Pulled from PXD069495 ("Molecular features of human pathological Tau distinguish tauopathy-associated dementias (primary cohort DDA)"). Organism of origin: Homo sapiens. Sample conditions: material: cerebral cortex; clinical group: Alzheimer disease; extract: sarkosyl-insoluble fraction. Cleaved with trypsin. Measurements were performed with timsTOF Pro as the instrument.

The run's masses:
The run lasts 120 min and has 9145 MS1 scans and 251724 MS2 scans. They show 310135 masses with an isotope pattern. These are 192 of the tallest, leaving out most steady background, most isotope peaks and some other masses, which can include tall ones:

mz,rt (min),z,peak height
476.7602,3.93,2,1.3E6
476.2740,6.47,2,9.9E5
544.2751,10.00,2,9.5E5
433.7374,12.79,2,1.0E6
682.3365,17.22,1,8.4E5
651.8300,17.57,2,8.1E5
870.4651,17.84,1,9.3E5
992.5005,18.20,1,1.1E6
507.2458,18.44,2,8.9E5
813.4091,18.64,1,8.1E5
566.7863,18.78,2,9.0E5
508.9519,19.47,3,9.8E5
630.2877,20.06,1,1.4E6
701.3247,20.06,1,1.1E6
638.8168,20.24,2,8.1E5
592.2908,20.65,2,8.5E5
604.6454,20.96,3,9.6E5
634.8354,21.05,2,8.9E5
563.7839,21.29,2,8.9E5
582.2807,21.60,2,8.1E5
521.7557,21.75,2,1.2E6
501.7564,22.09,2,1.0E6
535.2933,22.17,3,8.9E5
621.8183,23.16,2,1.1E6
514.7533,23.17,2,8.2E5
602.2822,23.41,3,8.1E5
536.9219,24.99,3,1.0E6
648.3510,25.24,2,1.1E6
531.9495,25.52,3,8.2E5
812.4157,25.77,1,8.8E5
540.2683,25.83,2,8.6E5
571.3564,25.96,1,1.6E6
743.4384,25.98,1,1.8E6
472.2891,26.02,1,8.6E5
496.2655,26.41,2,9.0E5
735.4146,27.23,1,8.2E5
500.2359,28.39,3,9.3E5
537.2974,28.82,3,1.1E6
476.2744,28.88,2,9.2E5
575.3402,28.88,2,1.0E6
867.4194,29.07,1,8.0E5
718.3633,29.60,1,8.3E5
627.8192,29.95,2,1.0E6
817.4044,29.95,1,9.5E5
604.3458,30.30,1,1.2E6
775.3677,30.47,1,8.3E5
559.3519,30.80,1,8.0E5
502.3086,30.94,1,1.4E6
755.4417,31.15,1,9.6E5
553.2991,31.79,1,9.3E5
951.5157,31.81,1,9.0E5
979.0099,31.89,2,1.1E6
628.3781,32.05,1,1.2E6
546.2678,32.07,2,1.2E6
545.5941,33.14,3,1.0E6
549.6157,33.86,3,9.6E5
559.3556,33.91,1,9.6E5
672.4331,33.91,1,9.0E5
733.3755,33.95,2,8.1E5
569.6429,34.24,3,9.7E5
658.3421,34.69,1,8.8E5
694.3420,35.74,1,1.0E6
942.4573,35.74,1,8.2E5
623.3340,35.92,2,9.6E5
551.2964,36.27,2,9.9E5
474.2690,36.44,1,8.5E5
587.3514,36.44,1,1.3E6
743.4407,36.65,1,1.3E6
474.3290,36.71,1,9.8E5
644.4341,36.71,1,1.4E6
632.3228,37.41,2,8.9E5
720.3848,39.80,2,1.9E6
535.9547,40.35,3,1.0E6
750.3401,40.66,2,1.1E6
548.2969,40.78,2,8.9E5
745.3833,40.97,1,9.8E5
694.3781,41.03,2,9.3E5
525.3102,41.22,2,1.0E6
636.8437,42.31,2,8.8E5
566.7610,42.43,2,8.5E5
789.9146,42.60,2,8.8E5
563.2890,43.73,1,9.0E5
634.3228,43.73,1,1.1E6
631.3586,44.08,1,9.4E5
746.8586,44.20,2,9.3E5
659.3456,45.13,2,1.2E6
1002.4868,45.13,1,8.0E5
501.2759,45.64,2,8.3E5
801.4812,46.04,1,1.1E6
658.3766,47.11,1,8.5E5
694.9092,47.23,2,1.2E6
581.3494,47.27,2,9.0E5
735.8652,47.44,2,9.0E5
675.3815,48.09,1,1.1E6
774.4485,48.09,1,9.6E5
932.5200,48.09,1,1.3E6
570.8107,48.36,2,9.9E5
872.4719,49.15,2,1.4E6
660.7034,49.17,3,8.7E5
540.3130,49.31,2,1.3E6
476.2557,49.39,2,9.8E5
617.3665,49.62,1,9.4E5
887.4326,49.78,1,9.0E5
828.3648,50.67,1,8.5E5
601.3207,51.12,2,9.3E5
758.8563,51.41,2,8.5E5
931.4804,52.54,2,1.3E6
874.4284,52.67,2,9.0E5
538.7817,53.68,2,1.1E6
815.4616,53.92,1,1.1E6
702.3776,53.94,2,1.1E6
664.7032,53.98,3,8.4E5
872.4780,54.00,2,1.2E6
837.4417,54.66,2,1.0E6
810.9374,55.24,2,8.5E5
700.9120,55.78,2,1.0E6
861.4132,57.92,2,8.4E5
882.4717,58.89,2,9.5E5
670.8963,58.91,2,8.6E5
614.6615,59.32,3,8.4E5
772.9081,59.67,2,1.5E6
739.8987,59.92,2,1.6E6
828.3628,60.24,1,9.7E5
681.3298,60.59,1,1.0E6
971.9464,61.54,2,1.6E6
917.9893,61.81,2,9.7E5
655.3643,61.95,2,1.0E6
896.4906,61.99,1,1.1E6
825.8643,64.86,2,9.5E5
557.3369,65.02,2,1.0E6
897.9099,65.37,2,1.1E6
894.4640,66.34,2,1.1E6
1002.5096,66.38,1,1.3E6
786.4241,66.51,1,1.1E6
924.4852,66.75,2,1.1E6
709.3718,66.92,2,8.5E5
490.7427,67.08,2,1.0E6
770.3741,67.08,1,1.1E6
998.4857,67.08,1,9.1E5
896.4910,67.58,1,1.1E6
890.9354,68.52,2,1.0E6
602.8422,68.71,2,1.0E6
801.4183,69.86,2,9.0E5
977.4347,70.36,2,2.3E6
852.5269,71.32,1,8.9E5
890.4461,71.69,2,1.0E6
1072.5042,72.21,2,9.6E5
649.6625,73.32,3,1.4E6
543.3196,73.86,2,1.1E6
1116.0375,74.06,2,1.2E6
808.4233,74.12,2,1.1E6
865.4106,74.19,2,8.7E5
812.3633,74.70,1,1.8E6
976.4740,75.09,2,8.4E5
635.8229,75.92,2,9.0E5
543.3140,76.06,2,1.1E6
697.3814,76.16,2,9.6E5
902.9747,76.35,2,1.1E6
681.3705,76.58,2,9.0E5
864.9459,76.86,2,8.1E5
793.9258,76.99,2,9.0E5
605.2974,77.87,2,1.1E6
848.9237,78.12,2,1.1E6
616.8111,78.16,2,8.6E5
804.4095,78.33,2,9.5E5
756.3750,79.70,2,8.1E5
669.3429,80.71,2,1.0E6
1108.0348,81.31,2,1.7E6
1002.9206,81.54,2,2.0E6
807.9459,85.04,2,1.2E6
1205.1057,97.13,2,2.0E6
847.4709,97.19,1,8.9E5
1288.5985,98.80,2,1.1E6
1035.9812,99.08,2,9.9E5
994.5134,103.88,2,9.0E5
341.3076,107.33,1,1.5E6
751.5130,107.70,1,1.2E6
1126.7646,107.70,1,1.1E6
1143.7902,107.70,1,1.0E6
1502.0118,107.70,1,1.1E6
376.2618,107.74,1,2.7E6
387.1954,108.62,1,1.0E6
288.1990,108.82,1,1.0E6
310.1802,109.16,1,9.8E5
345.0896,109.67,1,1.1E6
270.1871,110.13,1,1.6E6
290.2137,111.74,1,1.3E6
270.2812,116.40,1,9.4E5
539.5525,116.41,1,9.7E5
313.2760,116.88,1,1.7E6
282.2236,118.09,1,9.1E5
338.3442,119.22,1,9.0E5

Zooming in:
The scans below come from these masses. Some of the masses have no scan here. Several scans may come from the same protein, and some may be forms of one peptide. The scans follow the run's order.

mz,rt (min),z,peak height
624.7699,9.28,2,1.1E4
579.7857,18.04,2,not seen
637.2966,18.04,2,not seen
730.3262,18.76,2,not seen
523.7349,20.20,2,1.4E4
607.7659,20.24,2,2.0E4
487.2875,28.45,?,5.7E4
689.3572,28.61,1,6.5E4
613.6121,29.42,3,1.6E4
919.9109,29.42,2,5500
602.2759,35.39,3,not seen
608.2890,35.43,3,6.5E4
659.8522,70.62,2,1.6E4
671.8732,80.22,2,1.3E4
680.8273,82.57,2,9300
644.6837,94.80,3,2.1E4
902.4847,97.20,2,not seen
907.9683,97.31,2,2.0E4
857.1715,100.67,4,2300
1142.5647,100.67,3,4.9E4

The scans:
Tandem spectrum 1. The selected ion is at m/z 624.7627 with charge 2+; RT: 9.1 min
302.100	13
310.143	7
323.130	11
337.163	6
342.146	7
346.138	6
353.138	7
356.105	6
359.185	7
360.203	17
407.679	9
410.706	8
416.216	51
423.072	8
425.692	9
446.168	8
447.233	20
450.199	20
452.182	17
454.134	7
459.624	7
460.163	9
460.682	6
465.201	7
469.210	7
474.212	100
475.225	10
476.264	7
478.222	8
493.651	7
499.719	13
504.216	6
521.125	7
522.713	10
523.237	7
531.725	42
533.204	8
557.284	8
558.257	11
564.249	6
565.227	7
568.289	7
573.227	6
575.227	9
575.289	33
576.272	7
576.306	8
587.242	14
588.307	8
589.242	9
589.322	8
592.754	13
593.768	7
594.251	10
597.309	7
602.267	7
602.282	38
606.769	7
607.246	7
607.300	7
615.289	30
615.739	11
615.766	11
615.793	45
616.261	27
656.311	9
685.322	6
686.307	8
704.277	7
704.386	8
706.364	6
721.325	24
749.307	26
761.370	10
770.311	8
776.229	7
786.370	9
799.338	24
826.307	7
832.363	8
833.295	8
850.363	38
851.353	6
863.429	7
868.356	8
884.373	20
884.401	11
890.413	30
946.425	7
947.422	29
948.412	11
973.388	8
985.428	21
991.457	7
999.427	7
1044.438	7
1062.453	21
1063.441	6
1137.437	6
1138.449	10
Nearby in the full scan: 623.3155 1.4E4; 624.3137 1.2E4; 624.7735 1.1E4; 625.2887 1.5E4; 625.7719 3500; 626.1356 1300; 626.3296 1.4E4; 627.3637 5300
Peak assignments:
416.22  y4
602.28  y6
749.31  y7
850.36  y8
425.69  y8 2+
947.42  y9
474.21  y9 2+
1062.45  y10
531.73  y10 2+
589.24  y11 2+
302.10  b3
833.30  b8
685.32  y7-CH4SO
786.37  y8-CH4SO
832.36  y8-H2O
465.20  y9-H2O 2+
1044.44  y10-H2O
522.71  y10-H2O 2+
615.77  p-H2O 2+
Rank 1: ADDPTM(+15.99)GEGPDK
ID confidence: 0.99
Protein: Syntaxin-binding protein 1 (STXBP1, P61764)
Probable second peptide in the scan: QQTEWQSGQR, charge 2, m/z 624.29; its peaks: y3 360.20, y4 447.23, y6 761.37, y7 890.41

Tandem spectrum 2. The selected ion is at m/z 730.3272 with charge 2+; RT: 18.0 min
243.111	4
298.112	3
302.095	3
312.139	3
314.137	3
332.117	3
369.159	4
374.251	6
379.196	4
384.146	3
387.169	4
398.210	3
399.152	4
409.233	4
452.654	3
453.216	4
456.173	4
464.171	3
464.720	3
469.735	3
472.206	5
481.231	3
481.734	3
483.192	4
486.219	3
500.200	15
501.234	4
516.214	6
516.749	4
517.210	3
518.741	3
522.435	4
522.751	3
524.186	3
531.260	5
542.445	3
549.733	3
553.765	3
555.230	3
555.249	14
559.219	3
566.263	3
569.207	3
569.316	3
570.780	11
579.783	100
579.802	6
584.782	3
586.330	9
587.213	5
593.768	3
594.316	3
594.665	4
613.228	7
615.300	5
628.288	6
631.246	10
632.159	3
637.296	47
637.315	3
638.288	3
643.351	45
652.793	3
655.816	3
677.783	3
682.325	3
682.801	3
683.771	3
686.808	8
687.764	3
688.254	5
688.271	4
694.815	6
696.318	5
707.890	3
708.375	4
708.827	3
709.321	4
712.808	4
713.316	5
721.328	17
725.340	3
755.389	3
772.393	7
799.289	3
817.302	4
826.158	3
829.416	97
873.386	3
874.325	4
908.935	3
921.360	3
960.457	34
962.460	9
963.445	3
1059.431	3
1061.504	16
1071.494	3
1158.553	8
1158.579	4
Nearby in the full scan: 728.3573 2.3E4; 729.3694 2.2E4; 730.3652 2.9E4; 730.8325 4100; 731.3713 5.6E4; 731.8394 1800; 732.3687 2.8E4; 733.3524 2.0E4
Relative to scan 1, this peptide measures about 211.13 Da heavier. The peaks in common include scan 1's b3. Moved by the same mass, divided by the ion's charge: that scan's y7 to 960.46 (y9 here), y8 to 1061.50 (y10 here), y8 2+ to 531.26 (y10 2+ here), y9 to 1158.55 (y11 here), y9 2+ to 579.78 (y11 2+ here).
Peak assignments:
374.25  y3
586.33  y5
643.35  y6
772.39  y7
829.42  y8
960.46  y9
1061.50  y10
531.26  y10 2+
1158.55  y11
579.78  y11 2+
637.30  y12 2+
694.82  y13 2+
302.10  b3
399.15  b4
500.20  b5
631.25  b6
688.25  b7
817.30  b8
874.33  b9
570.78  y11-H2O 2+
628.29  y12-H2O 2+
613.23  b6-H2O
799.29  b8-H2O
472.21  a5
721.33  p-H2O 2+
314.14  DPT internal
387.17  PTMG internal
516.21  PTMGE internal
Rank 1: ADDPTMGEGPDKAR
ID confidence: 0.99
Protein: Syntaxin-binding protein 1 (STXBP1, P61764)

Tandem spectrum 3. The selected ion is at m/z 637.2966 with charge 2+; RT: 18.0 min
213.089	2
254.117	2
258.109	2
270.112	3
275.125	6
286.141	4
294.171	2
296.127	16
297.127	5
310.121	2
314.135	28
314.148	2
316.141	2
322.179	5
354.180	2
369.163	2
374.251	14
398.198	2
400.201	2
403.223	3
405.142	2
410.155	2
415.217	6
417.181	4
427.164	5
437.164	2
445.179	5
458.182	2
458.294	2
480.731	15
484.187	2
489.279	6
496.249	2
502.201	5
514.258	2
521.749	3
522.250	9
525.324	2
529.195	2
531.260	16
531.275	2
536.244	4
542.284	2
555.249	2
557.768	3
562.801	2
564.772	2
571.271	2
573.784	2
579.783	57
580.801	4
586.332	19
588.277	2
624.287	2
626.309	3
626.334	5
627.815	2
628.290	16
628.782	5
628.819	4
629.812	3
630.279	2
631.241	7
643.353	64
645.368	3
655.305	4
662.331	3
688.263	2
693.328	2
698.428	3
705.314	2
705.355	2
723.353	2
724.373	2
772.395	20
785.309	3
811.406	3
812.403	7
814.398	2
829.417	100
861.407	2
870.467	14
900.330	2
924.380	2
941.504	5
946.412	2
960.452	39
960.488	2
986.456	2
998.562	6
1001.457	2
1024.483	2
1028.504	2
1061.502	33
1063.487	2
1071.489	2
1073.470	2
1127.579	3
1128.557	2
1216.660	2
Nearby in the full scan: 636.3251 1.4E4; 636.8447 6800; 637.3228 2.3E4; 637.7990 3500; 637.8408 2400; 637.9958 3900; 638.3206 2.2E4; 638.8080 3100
Compared with scan 2, this peptide measures about 186.06 Da lighter. The peaks in common include that scan's y5, y6, y7, y8, y9, y10, y10 2+ and y11 2+. Moved by the same mass: that scan's b4 to 213.09 (b2 here), b5 to 314.14 (b3 here), b6 to 445.18 (b4 here), b7 to 502.20 (b5 here), b8 to 631.24 (b6 here).
Peak assignments:
374.25  y3
489.28  y4
586.33  y5
643.35  y6
322.18  y6 2+
772.40  y7
829.42  y8
415.22  y8 2+
960.45  y9
480.73  y9 2+
1061.50  y10
531.26  y10 2+
579.78  y11 2+
213.09  b2
314.14  b3
445.18  b4
502.20  b5
631.24  b6
688.26  b7
785.31  b8
900.33  b9
626.33  y6-NH3
811.41  y8-H2O
812.40  y8-NH3
522.25  y10-H2O 2+
571.27  y11-NH3 2+
296.13  b3-H2O
427.16  b4-H2O
484.19  b5-H2O
286.14  a3
417.18  a4
628.29  p-H2O 2+
628.78  p-NH3 2+
Rank 1: DPTMGEGPDKAR
ID confidence: 0.99
Protein: Syntaxin-binding protein 1 (STXBP1, P61764)

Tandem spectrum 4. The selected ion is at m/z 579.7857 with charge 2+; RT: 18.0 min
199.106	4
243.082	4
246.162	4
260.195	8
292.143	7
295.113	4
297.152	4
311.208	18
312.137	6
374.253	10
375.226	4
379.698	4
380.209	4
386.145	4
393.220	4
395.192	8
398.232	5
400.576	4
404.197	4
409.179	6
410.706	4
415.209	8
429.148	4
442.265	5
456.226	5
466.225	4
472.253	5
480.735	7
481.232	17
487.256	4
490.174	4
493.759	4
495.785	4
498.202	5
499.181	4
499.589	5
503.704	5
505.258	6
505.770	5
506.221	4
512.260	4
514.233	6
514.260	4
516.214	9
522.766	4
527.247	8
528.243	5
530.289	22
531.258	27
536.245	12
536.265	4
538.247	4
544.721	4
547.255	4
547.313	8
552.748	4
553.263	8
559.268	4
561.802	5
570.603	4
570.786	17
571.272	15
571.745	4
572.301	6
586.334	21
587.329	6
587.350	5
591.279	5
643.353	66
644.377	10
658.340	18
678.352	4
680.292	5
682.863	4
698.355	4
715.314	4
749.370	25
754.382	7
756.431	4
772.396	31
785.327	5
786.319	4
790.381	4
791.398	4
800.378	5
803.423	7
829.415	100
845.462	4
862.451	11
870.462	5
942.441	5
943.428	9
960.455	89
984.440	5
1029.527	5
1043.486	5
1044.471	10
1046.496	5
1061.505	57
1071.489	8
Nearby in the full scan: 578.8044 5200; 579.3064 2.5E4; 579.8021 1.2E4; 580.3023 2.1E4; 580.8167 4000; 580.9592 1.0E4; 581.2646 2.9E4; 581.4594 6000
Relative to scan 3, the neutral mass is about 115.02 Da lighter. Recurring here: scan 3's y6, y7, y8, y8 2+, y9, y9 2+, y10 and y10 2+. Moved by the same mass: that scan's b3 to 199.11 (b2 here), b6 to 516.21 (b5 here).
Peak assignments:
374.25  y3
586.33  y5
643.35  y6
772.40  y7
829.42  y8
415.21  y8 2+
960.46  y9
480.74  y9 2+
1061.51  y10
531.26  y10 2+
199.11  b2
516.21  b5
785.33  b8
984.44  b10
472.25  y4-NH3
754.38  y7-H2O
942.44  y9-H2O
943.43  y9-NH3
1043.49  y10-H2O
1044.47  y10-NH3
312.14  b3-H2O
498.20  b5-H2O
570.79  p-H2O 2+
571.27  p-NH3 2+
Rank 1: PTMGEGPDKAR
ID confidence: 0.99
Protein: Syntaxin-binding protein 1 (STXBP1, P61764)

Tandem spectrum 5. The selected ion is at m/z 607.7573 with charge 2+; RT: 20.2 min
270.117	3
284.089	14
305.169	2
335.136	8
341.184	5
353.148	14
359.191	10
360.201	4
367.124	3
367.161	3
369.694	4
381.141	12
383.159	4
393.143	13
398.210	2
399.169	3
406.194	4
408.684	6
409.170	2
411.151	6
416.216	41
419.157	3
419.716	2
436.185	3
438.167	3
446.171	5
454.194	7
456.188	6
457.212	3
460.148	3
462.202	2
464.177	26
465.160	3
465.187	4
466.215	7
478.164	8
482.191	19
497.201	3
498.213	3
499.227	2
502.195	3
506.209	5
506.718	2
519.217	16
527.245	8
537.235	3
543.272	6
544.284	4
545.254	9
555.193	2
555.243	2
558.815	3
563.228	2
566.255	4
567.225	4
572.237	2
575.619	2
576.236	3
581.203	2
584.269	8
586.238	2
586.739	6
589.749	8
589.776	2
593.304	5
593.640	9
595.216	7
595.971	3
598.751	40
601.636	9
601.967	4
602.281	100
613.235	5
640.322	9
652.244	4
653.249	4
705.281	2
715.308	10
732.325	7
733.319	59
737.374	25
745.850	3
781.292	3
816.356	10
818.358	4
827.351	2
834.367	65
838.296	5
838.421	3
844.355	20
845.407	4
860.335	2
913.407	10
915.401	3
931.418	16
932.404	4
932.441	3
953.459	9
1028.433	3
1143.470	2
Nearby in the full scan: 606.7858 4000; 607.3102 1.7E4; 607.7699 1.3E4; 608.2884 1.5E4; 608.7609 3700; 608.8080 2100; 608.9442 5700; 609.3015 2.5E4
Relative to scan 1, this peptide measures about 34.01 Da lighter. Recurring here: that scan's y4 and y6. Shifted by that mass, divided by the ion's charge: scan 1's y10 to 1028.43, y11 2+ to 572.24.
Peak assignments:
359.19  y3
416.22  y4
545.25  y5
602.28  y6
733.32  y7
367.16  y7 2+
834.37  y8
931.42  y9
466.22  y9 2+
1028.43  y10
1143.47  y11
572.24  y11 2+
284.09  b3
381.14  b4
482.19  b5
613.24  b6
341.18  y3-H2O
398.21  y4-H2O
527.25  y5-H2O
584.27  y6-H2O
715.31  y7-H2O
816.36  y8-H2O
408.68  y8-H2O 2+
409.17  y8-NH3 2+
913.41  y9-H2O
457.21  y9-H2O 2+
506.21  y10-NH3 2+
563.23  y11-H2O 2+
464.18  b5-H2O
595.22  b6-H2O
652.24  b7-H2O
781.29  b8-H2O
838.30  b9-H2O
353.15  a4
454.19  a5
598.75  p-H2O 2+
411.15  DD(-18.01)PT internal
419.16  TMGE internal
Rank 1: ADD(-18.01)PTMGEGPDK
ID confidence: 0.55
Next best: AD(-18.01)DPTMGEGPDK - 0.35
Protein: Syntaxin-binding protein 1 (STXBP1, P61764)

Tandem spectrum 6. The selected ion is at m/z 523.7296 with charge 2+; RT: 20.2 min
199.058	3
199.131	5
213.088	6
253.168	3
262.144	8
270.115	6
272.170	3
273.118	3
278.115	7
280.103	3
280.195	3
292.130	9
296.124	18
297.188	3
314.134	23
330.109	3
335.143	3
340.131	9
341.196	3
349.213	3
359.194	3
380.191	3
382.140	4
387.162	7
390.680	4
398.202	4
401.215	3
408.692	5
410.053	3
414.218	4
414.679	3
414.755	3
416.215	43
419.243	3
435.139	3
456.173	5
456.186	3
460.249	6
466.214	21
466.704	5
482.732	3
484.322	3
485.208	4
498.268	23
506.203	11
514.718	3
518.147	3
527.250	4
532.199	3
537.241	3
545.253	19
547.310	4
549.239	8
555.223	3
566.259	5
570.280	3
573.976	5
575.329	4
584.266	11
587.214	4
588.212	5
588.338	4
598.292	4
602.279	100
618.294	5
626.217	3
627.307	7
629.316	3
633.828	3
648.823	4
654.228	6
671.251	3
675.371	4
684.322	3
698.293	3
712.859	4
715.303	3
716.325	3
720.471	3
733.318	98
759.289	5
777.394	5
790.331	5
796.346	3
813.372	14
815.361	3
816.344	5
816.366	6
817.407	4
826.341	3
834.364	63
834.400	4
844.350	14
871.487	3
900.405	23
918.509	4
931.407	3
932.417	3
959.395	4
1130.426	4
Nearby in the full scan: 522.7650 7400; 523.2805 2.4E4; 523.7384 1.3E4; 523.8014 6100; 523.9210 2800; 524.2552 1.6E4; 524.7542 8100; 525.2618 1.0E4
Compared with scan 3, the neutral mass is about 227.13 Da lighter. The peaks in common include that scan's b2 and b3. Shifted by that mass: that scan's y4 to 262.14 (y2 here), y5 to 359.19 (y3 here), y6 to 416.22 (y4 here), y7 to 545.25 (y5 here), y8 to 602.28 (y6 here).
Peak assignments:
262.14  y2
359.19  y3
416.22  y4
545.25  y5
602.28  y6
733.32  y7
834.36  y8
931.41  y9
466.21  y9 2+
213.09  b2
314.13  b3
398.20  y4-H2O
527.25  y5-H2O
584.27  y6-H2O
715.30  y7-H2O
816.37  y8-H2O
296.12  b3-H2O
514.72  p-H2O 2+
932.42  y9 M+1
Rank 1: DPTMGEGPDK
ID confidence: 0.99
Protein: Syntaxin-binding protein 1 (STXBP1, P61764)

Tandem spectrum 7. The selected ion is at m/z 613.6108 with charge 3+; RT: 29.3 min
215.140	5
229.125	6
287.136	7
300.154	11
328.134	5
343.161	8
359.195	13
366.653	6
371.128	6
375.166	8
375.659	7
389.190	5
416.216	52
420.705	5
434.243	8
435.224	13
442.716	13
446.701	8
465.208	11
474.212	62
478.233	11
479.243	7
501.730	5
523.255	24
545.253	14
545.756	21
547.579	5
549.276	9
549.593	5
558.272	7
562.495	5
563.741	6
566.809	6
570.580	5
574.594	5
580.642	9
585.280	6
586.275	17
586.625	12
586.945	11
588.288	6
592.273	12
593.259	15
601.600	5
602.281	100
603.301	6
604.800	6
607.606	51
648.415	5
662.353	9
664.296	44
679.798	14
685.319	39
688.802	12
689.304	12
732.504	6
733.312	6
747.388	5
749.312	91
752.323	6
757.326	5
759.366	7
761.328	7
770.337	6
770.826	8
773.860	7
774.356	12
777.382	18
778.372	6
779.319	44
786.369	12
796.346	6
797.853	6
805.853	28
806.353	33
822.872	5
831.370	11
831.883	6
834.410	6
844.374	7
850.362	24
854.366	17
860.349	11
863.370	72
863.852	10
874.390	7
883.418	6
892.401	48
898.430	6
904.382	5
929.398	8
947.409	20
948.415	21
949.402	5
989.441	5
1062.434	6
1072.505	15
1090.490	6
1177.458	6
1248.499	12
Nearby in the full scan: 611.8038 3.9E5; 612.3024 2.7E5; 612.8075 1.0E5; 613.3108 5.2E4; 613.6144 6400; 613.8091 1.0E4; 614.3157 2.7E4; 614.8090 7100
Against scan 1, the neutral mass is about 590.30 Da heavier. The peaks in common include that scan's y4, y6, y7, y8, y9, y9 2+ and y10. Moved by the same mass: that scan's b3 to 892.40 (b8 here).
Peak assignments:
359.20  y3
416.22  y4
545.25  y5
602.28  y6
749.31  y7
375.17  y7 2+
850.36  y8
947.41  y9
474.21  y9 2+
1062.43  y10
1177.46  y11
1248.50  y12
688.80  y13 2+
770.34  y14 2+
805.85  y15 2+
863.37  y16 2+
300.15  b3
662.35  b6
777.38  b7
389.19  b7 2+
892.40  b8
446.70  b8 2+
989.44  b9
1090.49  b10
545.76  b10 2+
685.32  y7-CH4SO
343.16  y7-CH4SO 2+
366.65  y7-NH3 2+
883.42  y9-CH4SO
929.40  y9-H2O
465.21  y9-H2O 2+
679.80  y13-H2O 2+
761.33  y14-H2O 2+
831.37  y16-CH4SO 2+
854.37  y16-H2O 2+
759.37  b7-H2O
874.39  b8-H2O
1072.51  b10-H2O
592.27  p-CH4SO 3+
607.61  p-H2O 3+
689.30  y13 2+ M+1
806.35  y15 2+ M+1
948.42  y9 M+1
Rank 1: LDAYKADDPTM(+15.99)GEGPDK
ID confidence: 0.99
Protein: Syntaxin-binding protein 1 (STXBP1, P61764)

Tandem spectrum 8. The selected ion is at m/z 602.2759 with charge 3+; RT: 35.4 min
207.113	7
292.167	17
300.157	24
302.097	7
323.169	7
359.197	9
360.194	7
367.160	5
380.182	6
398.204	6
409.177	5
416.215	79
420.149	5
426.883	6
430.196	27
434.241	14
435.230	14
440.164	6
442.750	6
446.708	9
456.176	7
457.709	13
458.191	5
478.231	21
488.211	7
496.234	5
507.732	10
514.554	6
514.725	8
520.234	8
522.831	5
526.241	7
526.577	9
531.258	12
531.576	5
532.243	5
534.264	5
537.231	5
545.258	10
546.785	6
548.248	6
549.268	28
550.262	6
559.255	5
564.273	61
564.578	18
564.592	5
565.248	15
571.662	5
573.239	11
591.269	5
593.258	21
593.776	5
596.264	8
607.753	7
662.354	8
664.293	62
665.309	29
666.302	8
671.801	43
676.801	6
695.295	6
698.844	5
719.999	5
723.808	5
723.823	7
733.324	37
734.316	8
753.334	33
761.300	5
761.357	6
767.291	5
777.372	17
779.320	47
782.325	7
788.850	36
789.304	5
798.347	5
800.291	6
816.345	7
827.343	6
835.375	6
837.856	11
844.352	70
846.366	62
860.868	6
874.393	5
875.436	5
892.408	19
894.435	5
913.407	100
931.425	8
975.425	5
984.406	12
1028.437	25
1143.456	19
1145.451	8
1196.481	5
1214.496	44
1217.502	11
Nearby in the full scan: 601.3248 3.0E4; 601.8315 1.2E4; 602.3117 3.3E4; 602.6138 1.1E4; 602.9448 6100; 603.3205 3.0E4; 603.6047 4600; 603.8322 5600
Compared with scan 7, this peptide measures about 34.00 Da lighter. The peaks in common include scan 7's b3, b6, b7, b8, b8 2+, y3, y4 and y5. Moved by the same mass: scan 7's y8 to 816.35, y9 to 913.41, y10 to 1028.44, y11 to 1143.46, y12 to 1214.50.
Peak assignments:
359.20  y3
416.22  y4
545.26  y5
733.32  y7
367.16  y7 2+
816.35  y8
913.41  y9
1028.44  y10
514.73  y10 2+
1143.46  y11
1214.50  y12
607.75  y12 2+
671.80  y13 2+
753.33  y14 2+
788.85  y15 2+
846.37  y16 2+
564.58  y16 3+
300.16  b3
662.35  b6
777.37  b7
892.41  b8
446.71  b8 2+
695.30  b13 2+
723.81  b14 2+
398.20  y4-H2O
798.35  y8-H2O
1196.48  y12-H2O
837.86  y16-NH3 2+
323.17  b6-NH3 2+
380.18  b7-H2O 2+
874.39  b8-H2O
593.26  b11-H2O 2+
596.26  p-H2O 3+
292.17  YK internal
302.10  ADD internal
430.20  KADD internal
434.24  AYKA internal
478.23  DAYK internal
Rank 1: LDAYKADDPT(-18.01)MGEGPDK
ID confidence: 0.90
Protein: Syntaxin-binding protein 1 (STXBP1, P61764)

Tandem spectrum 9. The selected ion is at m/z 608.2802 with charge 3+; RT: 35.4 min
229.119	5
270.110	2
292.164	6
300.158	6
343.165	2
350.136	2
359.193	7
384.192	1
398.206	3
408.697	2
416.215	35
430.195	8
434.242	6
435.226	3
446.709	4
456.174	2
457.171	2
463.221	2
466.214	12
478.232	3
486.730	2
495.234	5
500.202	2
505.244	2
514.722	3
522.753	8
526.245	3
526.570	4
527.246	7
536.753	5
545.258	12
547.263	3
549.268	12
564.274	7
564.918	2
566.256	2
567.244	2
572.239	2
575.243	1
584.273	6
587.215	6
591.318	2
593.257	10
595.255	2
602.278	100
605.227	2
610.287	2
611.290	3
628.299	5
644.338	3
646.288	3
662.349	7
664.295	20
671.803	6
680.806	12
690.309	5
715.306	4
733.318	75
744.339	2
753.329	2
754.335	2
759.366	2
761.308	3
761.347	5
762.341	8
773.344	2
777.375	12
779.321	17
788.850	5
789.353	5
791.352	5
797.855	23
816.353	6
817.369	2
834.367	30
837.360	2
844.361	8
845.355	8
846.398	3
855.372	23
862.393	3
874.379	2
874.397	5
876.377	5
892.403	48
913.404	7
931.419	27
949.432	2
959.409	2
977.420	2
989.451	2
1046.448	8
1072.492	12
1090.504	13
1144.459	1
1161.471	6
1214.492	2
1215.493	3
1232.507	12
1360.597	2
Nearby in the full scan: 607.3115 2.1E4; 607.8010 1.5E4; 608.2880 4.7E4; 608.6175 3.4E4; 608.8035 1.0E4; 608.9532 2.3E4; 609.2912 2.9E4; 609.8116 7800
Against scan 7, this peptide measures about 15.99 Da lighter. The peaks in common include that scan's b8, b8 2+, b9, b10, y3, y4, y5 and y6. Shifted by that mass, divided by the ion's charge: that scan's y7 to 733.32, y8 to 834.37, y9 to 931.42, y9 2+ to 466.21, y10 to 1046.45.
Peak assignments:
359.19  y3
416.22  y4
545.26  y5
602.28  y6
733.32  y7
834.37  y8
931.42  y9
466.21  y9 2+
1046.45  y10
1161.47  y11
1232.51  y12
1360.60  y13
680.81  y13 2+
762.34  y14 2+
797.86  y15 2+
855.37  y16 2+
229.12  b2
300.16  b3
463.22  b4
591.32  b5
662.35  b6
777.38  b7
892.40  b8
446.71  b8 2+
989.45  b9
495.23  b9 2+
1090.50  b10
398.21  y4-H2O
527.25  y5-H2O
584.27  y6-H2O
715.31  y7-H2O
816.35  y8-H2O
913.40  y9-H2O
514.72  y10-H2O 2+
1144.46  y11-NH3
572.24  y11-H2O 2+
1214.49  y12-H2O
1215.49  y12-NH3
671.80  y13-H2O 2+
753.33  y14-H2O 2+
788.85  y15-H2O 2+
789.35  y15-NH3 2+
644.34  b6-H2O
759.37  b7-H2O
874.40  b8-H2O
1072.49  b10-H2O
536.75  b10-H2O 2+
435.23  a4
270.11  GPD internal
292.16  YK internal
350.14  DAY internal
430.20  KADD internal
434.24  AYKA internal
478.23  DAYK internal
Rank 1: LDAYKADDPTMGEGPDK
ID confidence: 0.99
Protein: Syntaxin-binding protein 1 (STXBP1, P61764)

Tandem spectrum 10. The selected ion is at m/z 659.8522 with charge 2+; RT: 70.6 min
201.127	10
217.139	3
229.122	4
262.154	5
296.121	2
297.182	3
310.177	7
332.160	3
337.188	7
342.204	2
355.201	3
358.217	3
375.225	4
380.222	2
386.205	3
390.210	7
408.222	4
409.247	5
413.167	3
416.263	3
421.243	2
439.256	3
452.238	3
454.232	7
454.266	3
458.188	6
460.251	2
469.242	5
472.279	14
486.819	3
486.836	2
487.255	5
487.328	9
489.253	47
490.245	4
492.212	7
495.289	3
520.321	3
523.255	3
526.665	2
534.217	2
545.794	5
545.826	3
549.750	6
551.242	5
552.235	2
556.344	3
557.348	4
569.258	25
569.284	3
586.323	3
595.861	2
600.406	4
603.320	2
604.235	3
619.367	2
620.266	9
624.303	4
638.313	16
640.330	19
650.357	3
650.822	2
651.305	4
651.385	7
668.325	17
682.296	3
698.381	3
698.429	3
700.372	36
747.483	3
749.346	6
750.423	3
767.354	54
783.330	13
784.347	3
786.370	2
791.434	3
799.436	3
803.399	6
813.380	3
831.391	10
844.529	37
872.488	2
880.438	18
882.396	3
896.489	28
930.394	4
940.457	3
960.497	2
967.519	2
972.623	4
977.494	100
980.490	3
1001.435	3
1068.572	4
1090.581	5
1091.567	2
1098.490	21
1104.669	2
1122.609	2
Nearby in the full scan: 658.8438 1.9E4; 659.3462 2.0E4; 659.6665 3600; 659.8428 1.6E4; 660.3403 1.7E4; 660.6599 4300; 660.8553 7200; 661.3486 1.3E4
Peak assignments:
310.18  y2
409.25  y3
638.31  y5
767.35  y6
880.44  y7
977.49  y8
489.25  y8 2+
1090.58  y9
545.79  y9 2+
229.12  b2
342.20  b3
439.26  b4
749.35  y6-H2O
421.24  b4-H2O
201.13  a2
454.23  PIEN internal
458.19  ENDV internal
492.21  NDVY internal
569.26  PIEND internal
668.33  PIENDV internal
Rank 1: DLLPIENDVYK
ID confidence: 0.99
Protein: Syntaxin-binding protein 1 (STXBP1, P61764)

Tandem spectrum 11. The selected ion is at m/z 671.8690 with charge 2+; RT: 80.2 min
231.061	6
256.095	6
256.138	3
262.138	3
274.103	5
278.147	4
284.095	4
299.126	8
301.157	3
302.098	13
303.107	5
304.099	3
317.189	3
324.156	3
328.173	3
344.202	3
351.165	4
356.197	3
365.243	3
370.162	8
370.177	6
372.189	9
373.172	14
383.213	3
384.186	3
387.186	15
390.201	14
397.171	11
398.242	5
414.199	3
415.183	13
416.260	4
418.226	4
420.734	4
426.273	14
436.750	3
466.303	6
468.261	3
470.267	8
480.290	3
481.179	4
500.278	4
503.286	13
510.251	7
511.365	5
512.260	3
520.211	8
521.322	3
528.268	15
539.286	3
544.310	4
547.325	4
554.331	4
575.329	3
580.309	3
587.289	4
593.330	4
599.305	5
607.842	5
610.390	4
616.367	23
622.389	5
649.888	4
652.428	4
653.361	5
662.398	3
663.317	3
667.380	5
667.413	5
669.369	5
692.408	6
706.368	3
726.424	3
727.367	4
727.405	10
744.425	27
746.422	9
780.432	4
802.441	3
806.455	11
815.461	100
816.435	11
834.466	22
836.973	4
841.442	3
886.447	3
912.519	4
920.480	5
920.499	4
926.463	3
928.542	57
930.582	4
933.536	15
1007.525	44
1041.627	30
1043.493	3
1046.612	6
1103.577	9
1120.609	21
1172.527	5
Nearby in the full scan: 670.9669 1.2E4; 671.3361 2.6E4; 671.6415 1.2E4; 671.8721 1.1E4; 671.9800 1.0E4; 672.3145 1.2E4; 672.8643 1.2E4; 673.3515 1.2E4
Peak assignments:
262.14  y2
390.20  y3
503.29  y4
616.37  y5
744.43  y6
815.46  y7
928.54  y8
1041.63  y9
521.32  y9 2+
231.06  b2
302.10  b3
415.18  b4
528.27  b5
599.31  b6
727.37  b7
372.19  y3-H2O
373.17  y3-NH3
726.42  y6-H2O
727.41  y6-NH3
397.17  b4-H2O
510.25  b5-H2O
274.10  a3
387.19  a4
426.27  LLAQ internal
Rank 1: DN(+0.98)ALLAQLIQDK
ID confidence: 0.98
Protein: Syntaxin-binding protein 1 (STXBP1, P61764)

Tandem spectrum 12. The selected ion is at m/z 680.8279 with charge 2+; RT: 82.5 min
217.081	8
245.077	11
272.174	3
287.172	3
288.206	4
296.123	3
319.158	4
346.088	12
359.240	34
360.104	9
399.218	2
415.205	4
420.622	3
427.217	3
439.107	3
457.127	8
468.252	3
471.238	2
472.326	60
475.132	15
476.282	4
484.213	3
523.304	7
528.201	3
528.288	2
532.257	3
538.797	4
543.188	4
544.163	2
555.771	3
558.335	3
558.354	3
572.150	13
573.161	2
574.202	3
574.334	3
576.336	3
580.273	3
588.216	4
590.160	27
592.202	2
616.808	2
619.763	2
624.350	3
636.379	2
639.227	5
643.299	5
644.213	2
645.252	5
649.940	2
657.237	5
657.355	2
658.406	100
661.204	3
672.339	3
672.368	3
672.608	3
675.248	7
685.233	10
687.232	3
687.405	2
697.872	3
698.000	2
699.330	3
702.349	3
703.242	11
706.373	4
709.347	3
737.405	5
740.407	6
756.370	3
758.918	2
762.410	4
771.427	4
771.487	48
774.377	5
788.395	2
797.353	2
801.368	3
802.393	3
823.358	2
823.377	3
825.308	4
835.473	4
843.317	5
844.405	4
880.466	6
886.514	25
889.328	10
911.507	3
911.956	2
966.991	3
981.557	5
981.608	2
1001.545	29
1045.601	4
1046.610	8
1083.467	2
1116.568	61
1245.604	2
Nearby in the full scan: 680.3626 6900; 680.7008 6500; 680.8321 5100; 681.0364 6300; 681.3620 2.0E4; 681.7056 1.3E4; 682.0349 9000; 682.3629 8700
Peak assignments:
288.21  y2
359.24  y3
472.33  y4
658.41  y5
771.49  y6
886.51  y7
1001.55  y8
1116.57  y9
1245.60  y10
245.08  b2
360.10  b3
475.13  b4
590.16  b5
703.24  b6
889.33  b7
457.13  b4-H2O
572.15  b5-H2O
685.23  b6-H2O
217.08  a2
675.25  a6
346.09  DDD internal
Rank 1: DEDDDLWIALR
ID confidence: 0.99
Protein: Syntaxin-binding protein 1 (STXBP1, P61764)

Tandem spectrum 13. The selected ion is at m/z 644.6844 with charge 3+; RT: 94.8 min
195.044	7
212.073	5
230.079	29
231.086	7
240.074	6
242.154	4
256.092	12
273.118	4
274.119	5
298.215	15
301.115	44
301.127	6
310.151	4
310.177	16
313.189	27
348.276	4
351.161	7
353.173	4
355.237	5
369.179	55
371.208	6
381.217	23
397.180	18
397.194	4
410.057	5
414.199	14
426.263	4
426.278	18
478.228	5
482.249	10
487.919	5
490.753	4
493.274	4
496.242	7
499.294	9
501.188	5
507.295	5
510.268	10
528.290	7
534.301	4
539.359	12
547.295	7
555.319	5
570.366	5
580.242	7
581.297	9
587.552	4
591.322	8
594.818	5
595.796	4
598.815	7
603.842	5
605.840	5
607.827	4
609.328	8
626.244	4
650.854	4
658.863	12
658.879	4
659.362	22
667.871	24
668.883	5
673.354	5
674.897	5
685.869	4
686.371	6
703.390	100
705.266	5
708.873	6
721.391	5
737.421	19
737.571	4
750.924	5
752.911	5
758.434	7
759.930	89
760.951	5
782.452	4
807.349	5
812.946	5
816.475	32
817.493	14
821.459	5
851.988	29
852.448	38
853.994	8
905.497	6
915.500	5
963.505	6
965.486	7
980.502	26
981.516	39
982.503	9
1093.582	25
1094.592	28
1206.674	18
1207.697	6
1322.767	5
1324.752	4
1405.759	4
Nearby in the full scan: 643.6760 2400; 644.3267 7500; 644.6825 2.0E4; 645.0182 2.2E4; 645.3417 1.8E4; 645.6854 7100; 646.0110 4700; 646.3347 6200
Peak assignments:
310.18  y2
381.22  y3
496.24  y4
609.33  y5
737.42  y6
852.45  y7
980.50  y8
490.75  y8 2+
1093.58  y9
547.30  y9 2+
1206.67  y10
603.84  y10 2+
667.87  y11 2+
1405.76  y12
703.39  y12 2+
759.93  y13 2+
816.48  y14 2+
851.99  y15 2+
230.08  b2
301.12  b3
414.20  b4
478.23  y4-H2O
591.32  y5-H2O
482.25  y8-NH3 2+
658.86  y11-H2O 2+
659.36  y11-NH3 2+
750.92  y13-H2O 2+
581.30  b6-NH3
821.46  b8-H2O
273.12  a3
298.22  ALL internal
313.19  LAQ internal
355.24  QLI internal
1094.59  y9 M+1
Rank 1: DNALLAQLIQDKLDAYK
ID confidence: 0.99
Protein: Syntaxin-binding protein 1 (STXBP1, P61764)

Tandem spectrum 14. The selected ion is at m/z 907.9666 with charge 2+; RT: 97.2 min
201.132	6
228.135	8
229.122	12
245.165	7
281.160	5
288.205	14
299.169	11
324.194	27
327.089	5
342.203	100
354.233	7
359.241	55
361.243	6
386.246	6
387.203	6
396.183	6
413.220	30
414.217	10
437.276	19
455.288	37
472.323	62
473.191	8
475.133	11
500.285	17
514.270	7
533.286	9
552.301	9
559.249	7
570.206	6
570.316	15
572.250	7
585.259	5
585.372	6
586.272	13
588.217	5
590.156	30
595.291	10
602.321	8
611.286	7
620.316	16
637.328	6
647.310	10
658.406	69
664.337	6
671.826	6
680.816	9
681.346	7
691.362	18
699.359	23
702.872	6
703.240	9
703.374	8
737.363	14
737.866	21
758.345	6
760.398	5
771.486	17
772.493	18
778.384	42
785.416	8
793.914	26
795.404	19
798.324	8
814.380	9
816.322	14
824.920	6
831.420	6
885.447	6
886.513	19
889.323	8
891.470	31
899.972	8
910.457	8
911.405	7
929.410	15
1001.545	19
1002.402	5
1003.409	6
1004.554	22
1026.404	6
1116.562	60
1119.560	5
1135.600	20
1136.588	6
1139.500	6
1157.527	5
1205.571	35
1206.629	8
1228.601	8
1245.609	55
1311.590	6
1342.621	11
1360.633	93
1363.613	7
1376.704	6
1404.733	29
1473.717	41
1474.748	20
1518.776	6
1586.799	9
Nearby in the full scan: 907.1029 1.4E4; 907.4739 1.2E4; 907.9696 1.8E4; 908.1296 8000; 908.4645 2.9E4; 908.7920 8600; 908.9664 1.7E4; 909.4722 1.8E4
Compared with scan 12, the neutral mass is about 454.28 Da heavier. The peaks in common include that scan's y3, y4, y5, y6, y7, y8, y9 and y10. Shifted by that mass: scan 12's b2 to 699.36 (b6 here), b3 to 814.38 (b7 here), b4 to 929.41 (b8 here), b6 to 1157.53 (b10 here).
Peak assignments:
288.21  y2
359.24  y3
472.32  y4
658.41  y5
771.49  y6
886.51  y7
1001.55  y8
1116.56  y9
1245.61  y10
1360.63  y11
680.82  y11 2+
1473.72  y12
737.36  y12 2+
1586.80  y13
793.91  y13 2+
229.12  b2
342.20  b3
455.29  b4
570.32  b5
699.36  b6
814.38  b7
929.41  b8
1157.53  b10
1228.60  y10-NH3
1342.62  y11-H2O
671.83  y11-H2O 2+
324.19  b3-H2O
437.28  b4-H2O
552.30  b5-H2O
681.35  b6-H2O
911.41  b8-H2O
1139.50  b10-H2O
473.19  LDED internal
475.13  DEDD internal
737.87  y12 2+ M+1
Rank 1: EVLLDEDDDLWIALR
ID confidence: 0.99
Protein: Syntaxin-binding protein 1 (STXBP1, P61764)

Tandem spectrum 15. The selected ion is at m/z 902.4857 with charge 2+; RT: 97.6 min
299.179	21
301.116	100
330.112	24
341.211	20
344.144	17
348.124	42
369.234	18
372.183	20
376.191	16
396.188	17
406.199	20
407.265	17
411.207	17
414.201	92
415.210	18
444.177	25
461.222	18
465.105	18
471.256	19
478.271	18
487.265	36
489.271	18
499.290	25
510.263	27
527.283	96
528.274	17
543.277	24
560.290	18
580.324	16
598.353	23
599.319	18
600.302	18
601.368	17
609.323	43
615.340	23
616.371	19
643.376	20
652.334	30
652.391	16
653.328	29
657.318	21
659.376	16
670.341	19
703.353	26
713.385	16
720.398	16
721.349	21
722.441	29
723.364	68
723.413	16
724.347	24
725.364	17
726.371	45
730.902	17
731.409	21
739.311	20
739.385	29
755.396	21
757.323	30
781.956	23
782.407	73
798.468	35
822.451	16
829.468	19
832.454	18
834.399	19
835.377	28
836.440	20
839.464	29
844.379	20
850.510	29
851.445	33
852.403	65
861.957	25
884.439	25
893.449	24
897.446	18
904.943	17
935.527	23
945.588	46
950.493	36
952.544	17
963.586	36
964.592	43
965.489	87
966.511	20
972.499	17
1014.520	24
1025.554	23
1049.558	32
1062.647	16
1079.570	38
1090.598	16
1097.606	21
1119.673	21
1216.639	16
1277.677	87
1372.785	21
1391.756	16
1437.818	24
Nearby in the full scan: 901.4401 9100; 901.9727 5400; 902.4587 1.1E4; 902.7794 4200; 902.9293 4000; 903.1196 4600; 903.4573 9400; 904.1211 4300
Compared with scan 13, this peptide measures about 128.07 Da lighter. Recurring here: scan 13's b3 and b4. Shifted by that mass: that scan's y9 to 965.49 (y8 here), y12 to 1277.68 (y11 here).
Peak assignments:
609.32  y5
724.35  y6
852.40  y7
965.49  y8
1277.68  y11
301.12  b3
414.20  b4
527.28  b5
726.37  b7
839.46  b8
952.54  b9
834.40  y7-H2O
835.38  y7-NH3
836.44  y15-NH3 2+
396.19  b4-H2O
510.26  b5-NH3
822.45  b8-NH3
935.53  b9-NH3
499.29  a5
Rank 1: DNALLAQLIQDKLDAY
ID confidence: 0.99
Protein: Syntaxin-binding protein 1 (STXBP1, P61764)

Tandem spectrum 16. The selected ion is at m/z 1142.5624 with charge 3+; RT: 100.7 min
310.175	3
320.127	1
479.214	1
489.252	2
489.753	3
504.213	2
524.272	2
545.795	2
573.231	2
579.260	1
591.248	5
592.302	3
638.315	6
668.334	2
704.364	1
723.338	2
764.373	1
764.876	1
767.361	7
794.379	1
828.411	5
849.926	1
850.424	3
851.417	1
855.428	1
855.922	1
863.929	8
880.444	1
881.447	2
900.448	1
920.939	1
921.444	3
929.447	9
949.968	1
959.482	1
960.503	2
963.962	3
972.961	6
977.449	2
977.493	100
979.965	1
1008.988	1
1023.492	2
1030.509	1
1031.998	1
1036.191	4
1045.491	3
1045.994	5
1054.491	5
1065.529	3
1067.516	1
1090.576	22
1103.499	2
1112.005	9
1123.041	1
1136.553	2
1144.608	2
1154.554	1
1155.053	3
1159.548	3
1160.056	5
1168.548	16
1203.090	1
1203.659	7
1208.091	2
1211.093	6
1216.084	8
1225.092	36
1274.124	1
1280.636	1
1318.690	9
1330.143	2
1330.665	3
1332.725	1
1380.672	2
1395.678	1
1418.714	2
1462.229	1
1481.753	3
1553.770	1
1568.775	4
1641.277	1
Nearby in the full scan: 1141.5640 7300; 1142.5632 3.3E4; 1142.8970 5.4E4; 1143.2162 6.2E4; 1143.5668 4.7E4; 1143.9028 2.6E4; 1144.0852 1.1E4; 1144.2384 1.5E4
Against scan 10, the neutral mass is about 2106.98 Da heavier. Shared peaks include that scan's y2, y5, y6, y7, y8, y8 2+, y9 and y9 2+.
Peak assignments:
310.18  y2
524.27  y4
638.32  y5
767.36  y6
880.44  y7
977.49  y8
489.25  y8 2+
1090.58  y9
545.80  y9 2+
1203.66  y10
1318.69  y11
1481.75  y12
1568.78  y13
850.42  y14 2+
949.97  y16 2+
1023.49  y17 2+
1553.77  y27 2+
1036.19  y27 3+
320.13  b3
504.21  b5
591.25  b6
900.45  b9
1380.67  b13
764.37  b14 2+
828.41  b15 2+
863.93  b16 2+
929.45  b17 2+
972.96  b18 2+
1054.49  b19 2+
1112.01  b20 2+
1168.55  b21 2+
1225.09  b22 2+
1330.14  b24 2+
959.48  y8-H2O
1065.53  y18-NH3 2+
573.23  b6-H2O
855.43  b16-NH3 2+
920.94  b17-NH3 2+
963.96  b18-H2O 2+
1045.49  b19-H2O 2+
1045.99  b19-NH3 2+
1103.50  b20-NH3 2+
1159.55  b21-H2O 2+
1160.06  b21-NH3 2+
1216.08  b22-H2O 2+
1136.55  p-H2O 3+
479.21  SYDL internal
764.88  b14 2+ M+1
855.92  b16-NH3 2+ M+1
Rank 1: GFDPSSPVLHELTFQAMSYDLLPIENDVYK
ID confidence: 0.99
Protein: Syntaxin-binding protein 1 (STXBP1, P61764)

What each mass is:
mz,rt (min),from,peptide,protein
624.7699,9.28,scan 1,ADDPTM(+15.99)GEGPDK,STXBP1
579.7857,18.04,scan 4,PTMGEGPDKAR,STXBP1
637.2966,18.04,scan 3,DPTMGEGPDKAR,STXBP1
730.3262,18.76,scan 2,ADDPTMGEGPDKAR,STXBP1
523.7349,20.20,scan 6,DPTMGEGPDK,STXBP1
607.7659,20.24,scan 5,ADD(-18.01)PTMGEGPDK (site uncertain),STXBP1
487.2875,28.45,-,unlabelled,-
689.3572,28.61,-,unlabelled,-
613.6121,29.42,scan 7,LDAYKADDPTM(+15.99)GEGPDK,STXBP1
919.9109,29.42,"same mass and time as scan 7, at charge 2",LDAYKADDPTM(+15.99)GEGPDK,STXBP1
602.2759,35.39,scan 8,LDAYKADDPT(-18.01)MGEGPDK,STXBP1
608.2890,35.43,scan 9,LDAYKADDPTMGEGPDK,STXBP1
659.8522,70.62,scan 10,DLLPIENDVYK,STXBP1
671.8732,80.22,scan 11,DN(+0.98)ALLAQLIQDK,STXBP1
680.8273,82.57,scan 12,DEDDDLWIALR,STXBP1
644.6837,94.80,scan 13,DNALLAQLIQDKLDAYK,STXBP1
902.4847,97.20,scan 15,DNALLAQLIQDKLDAY,STXBP1
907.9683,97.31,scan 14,EVLLDEDDDLWIALR,STXBP1
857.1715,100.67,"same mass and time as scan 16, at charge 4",GFDPSSPVLHELTFQAMSYDLLPIENDVYK,STXBP1
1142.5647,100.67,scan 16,GFDPSSPVLHELTFQAMSYDLLPIENDVYK,STXBP1

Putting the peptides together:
- Scans 1, 2, 3, 4, 5, 6, 7, 8, 9, 10, 11, 12, 13, 14, 15 and 16: 13 peptides of Syntaxin-binding protein 1 (STXBP1, P61764). These scans cover residues 197-227, 236-265 and 278-292 of its 594 residues.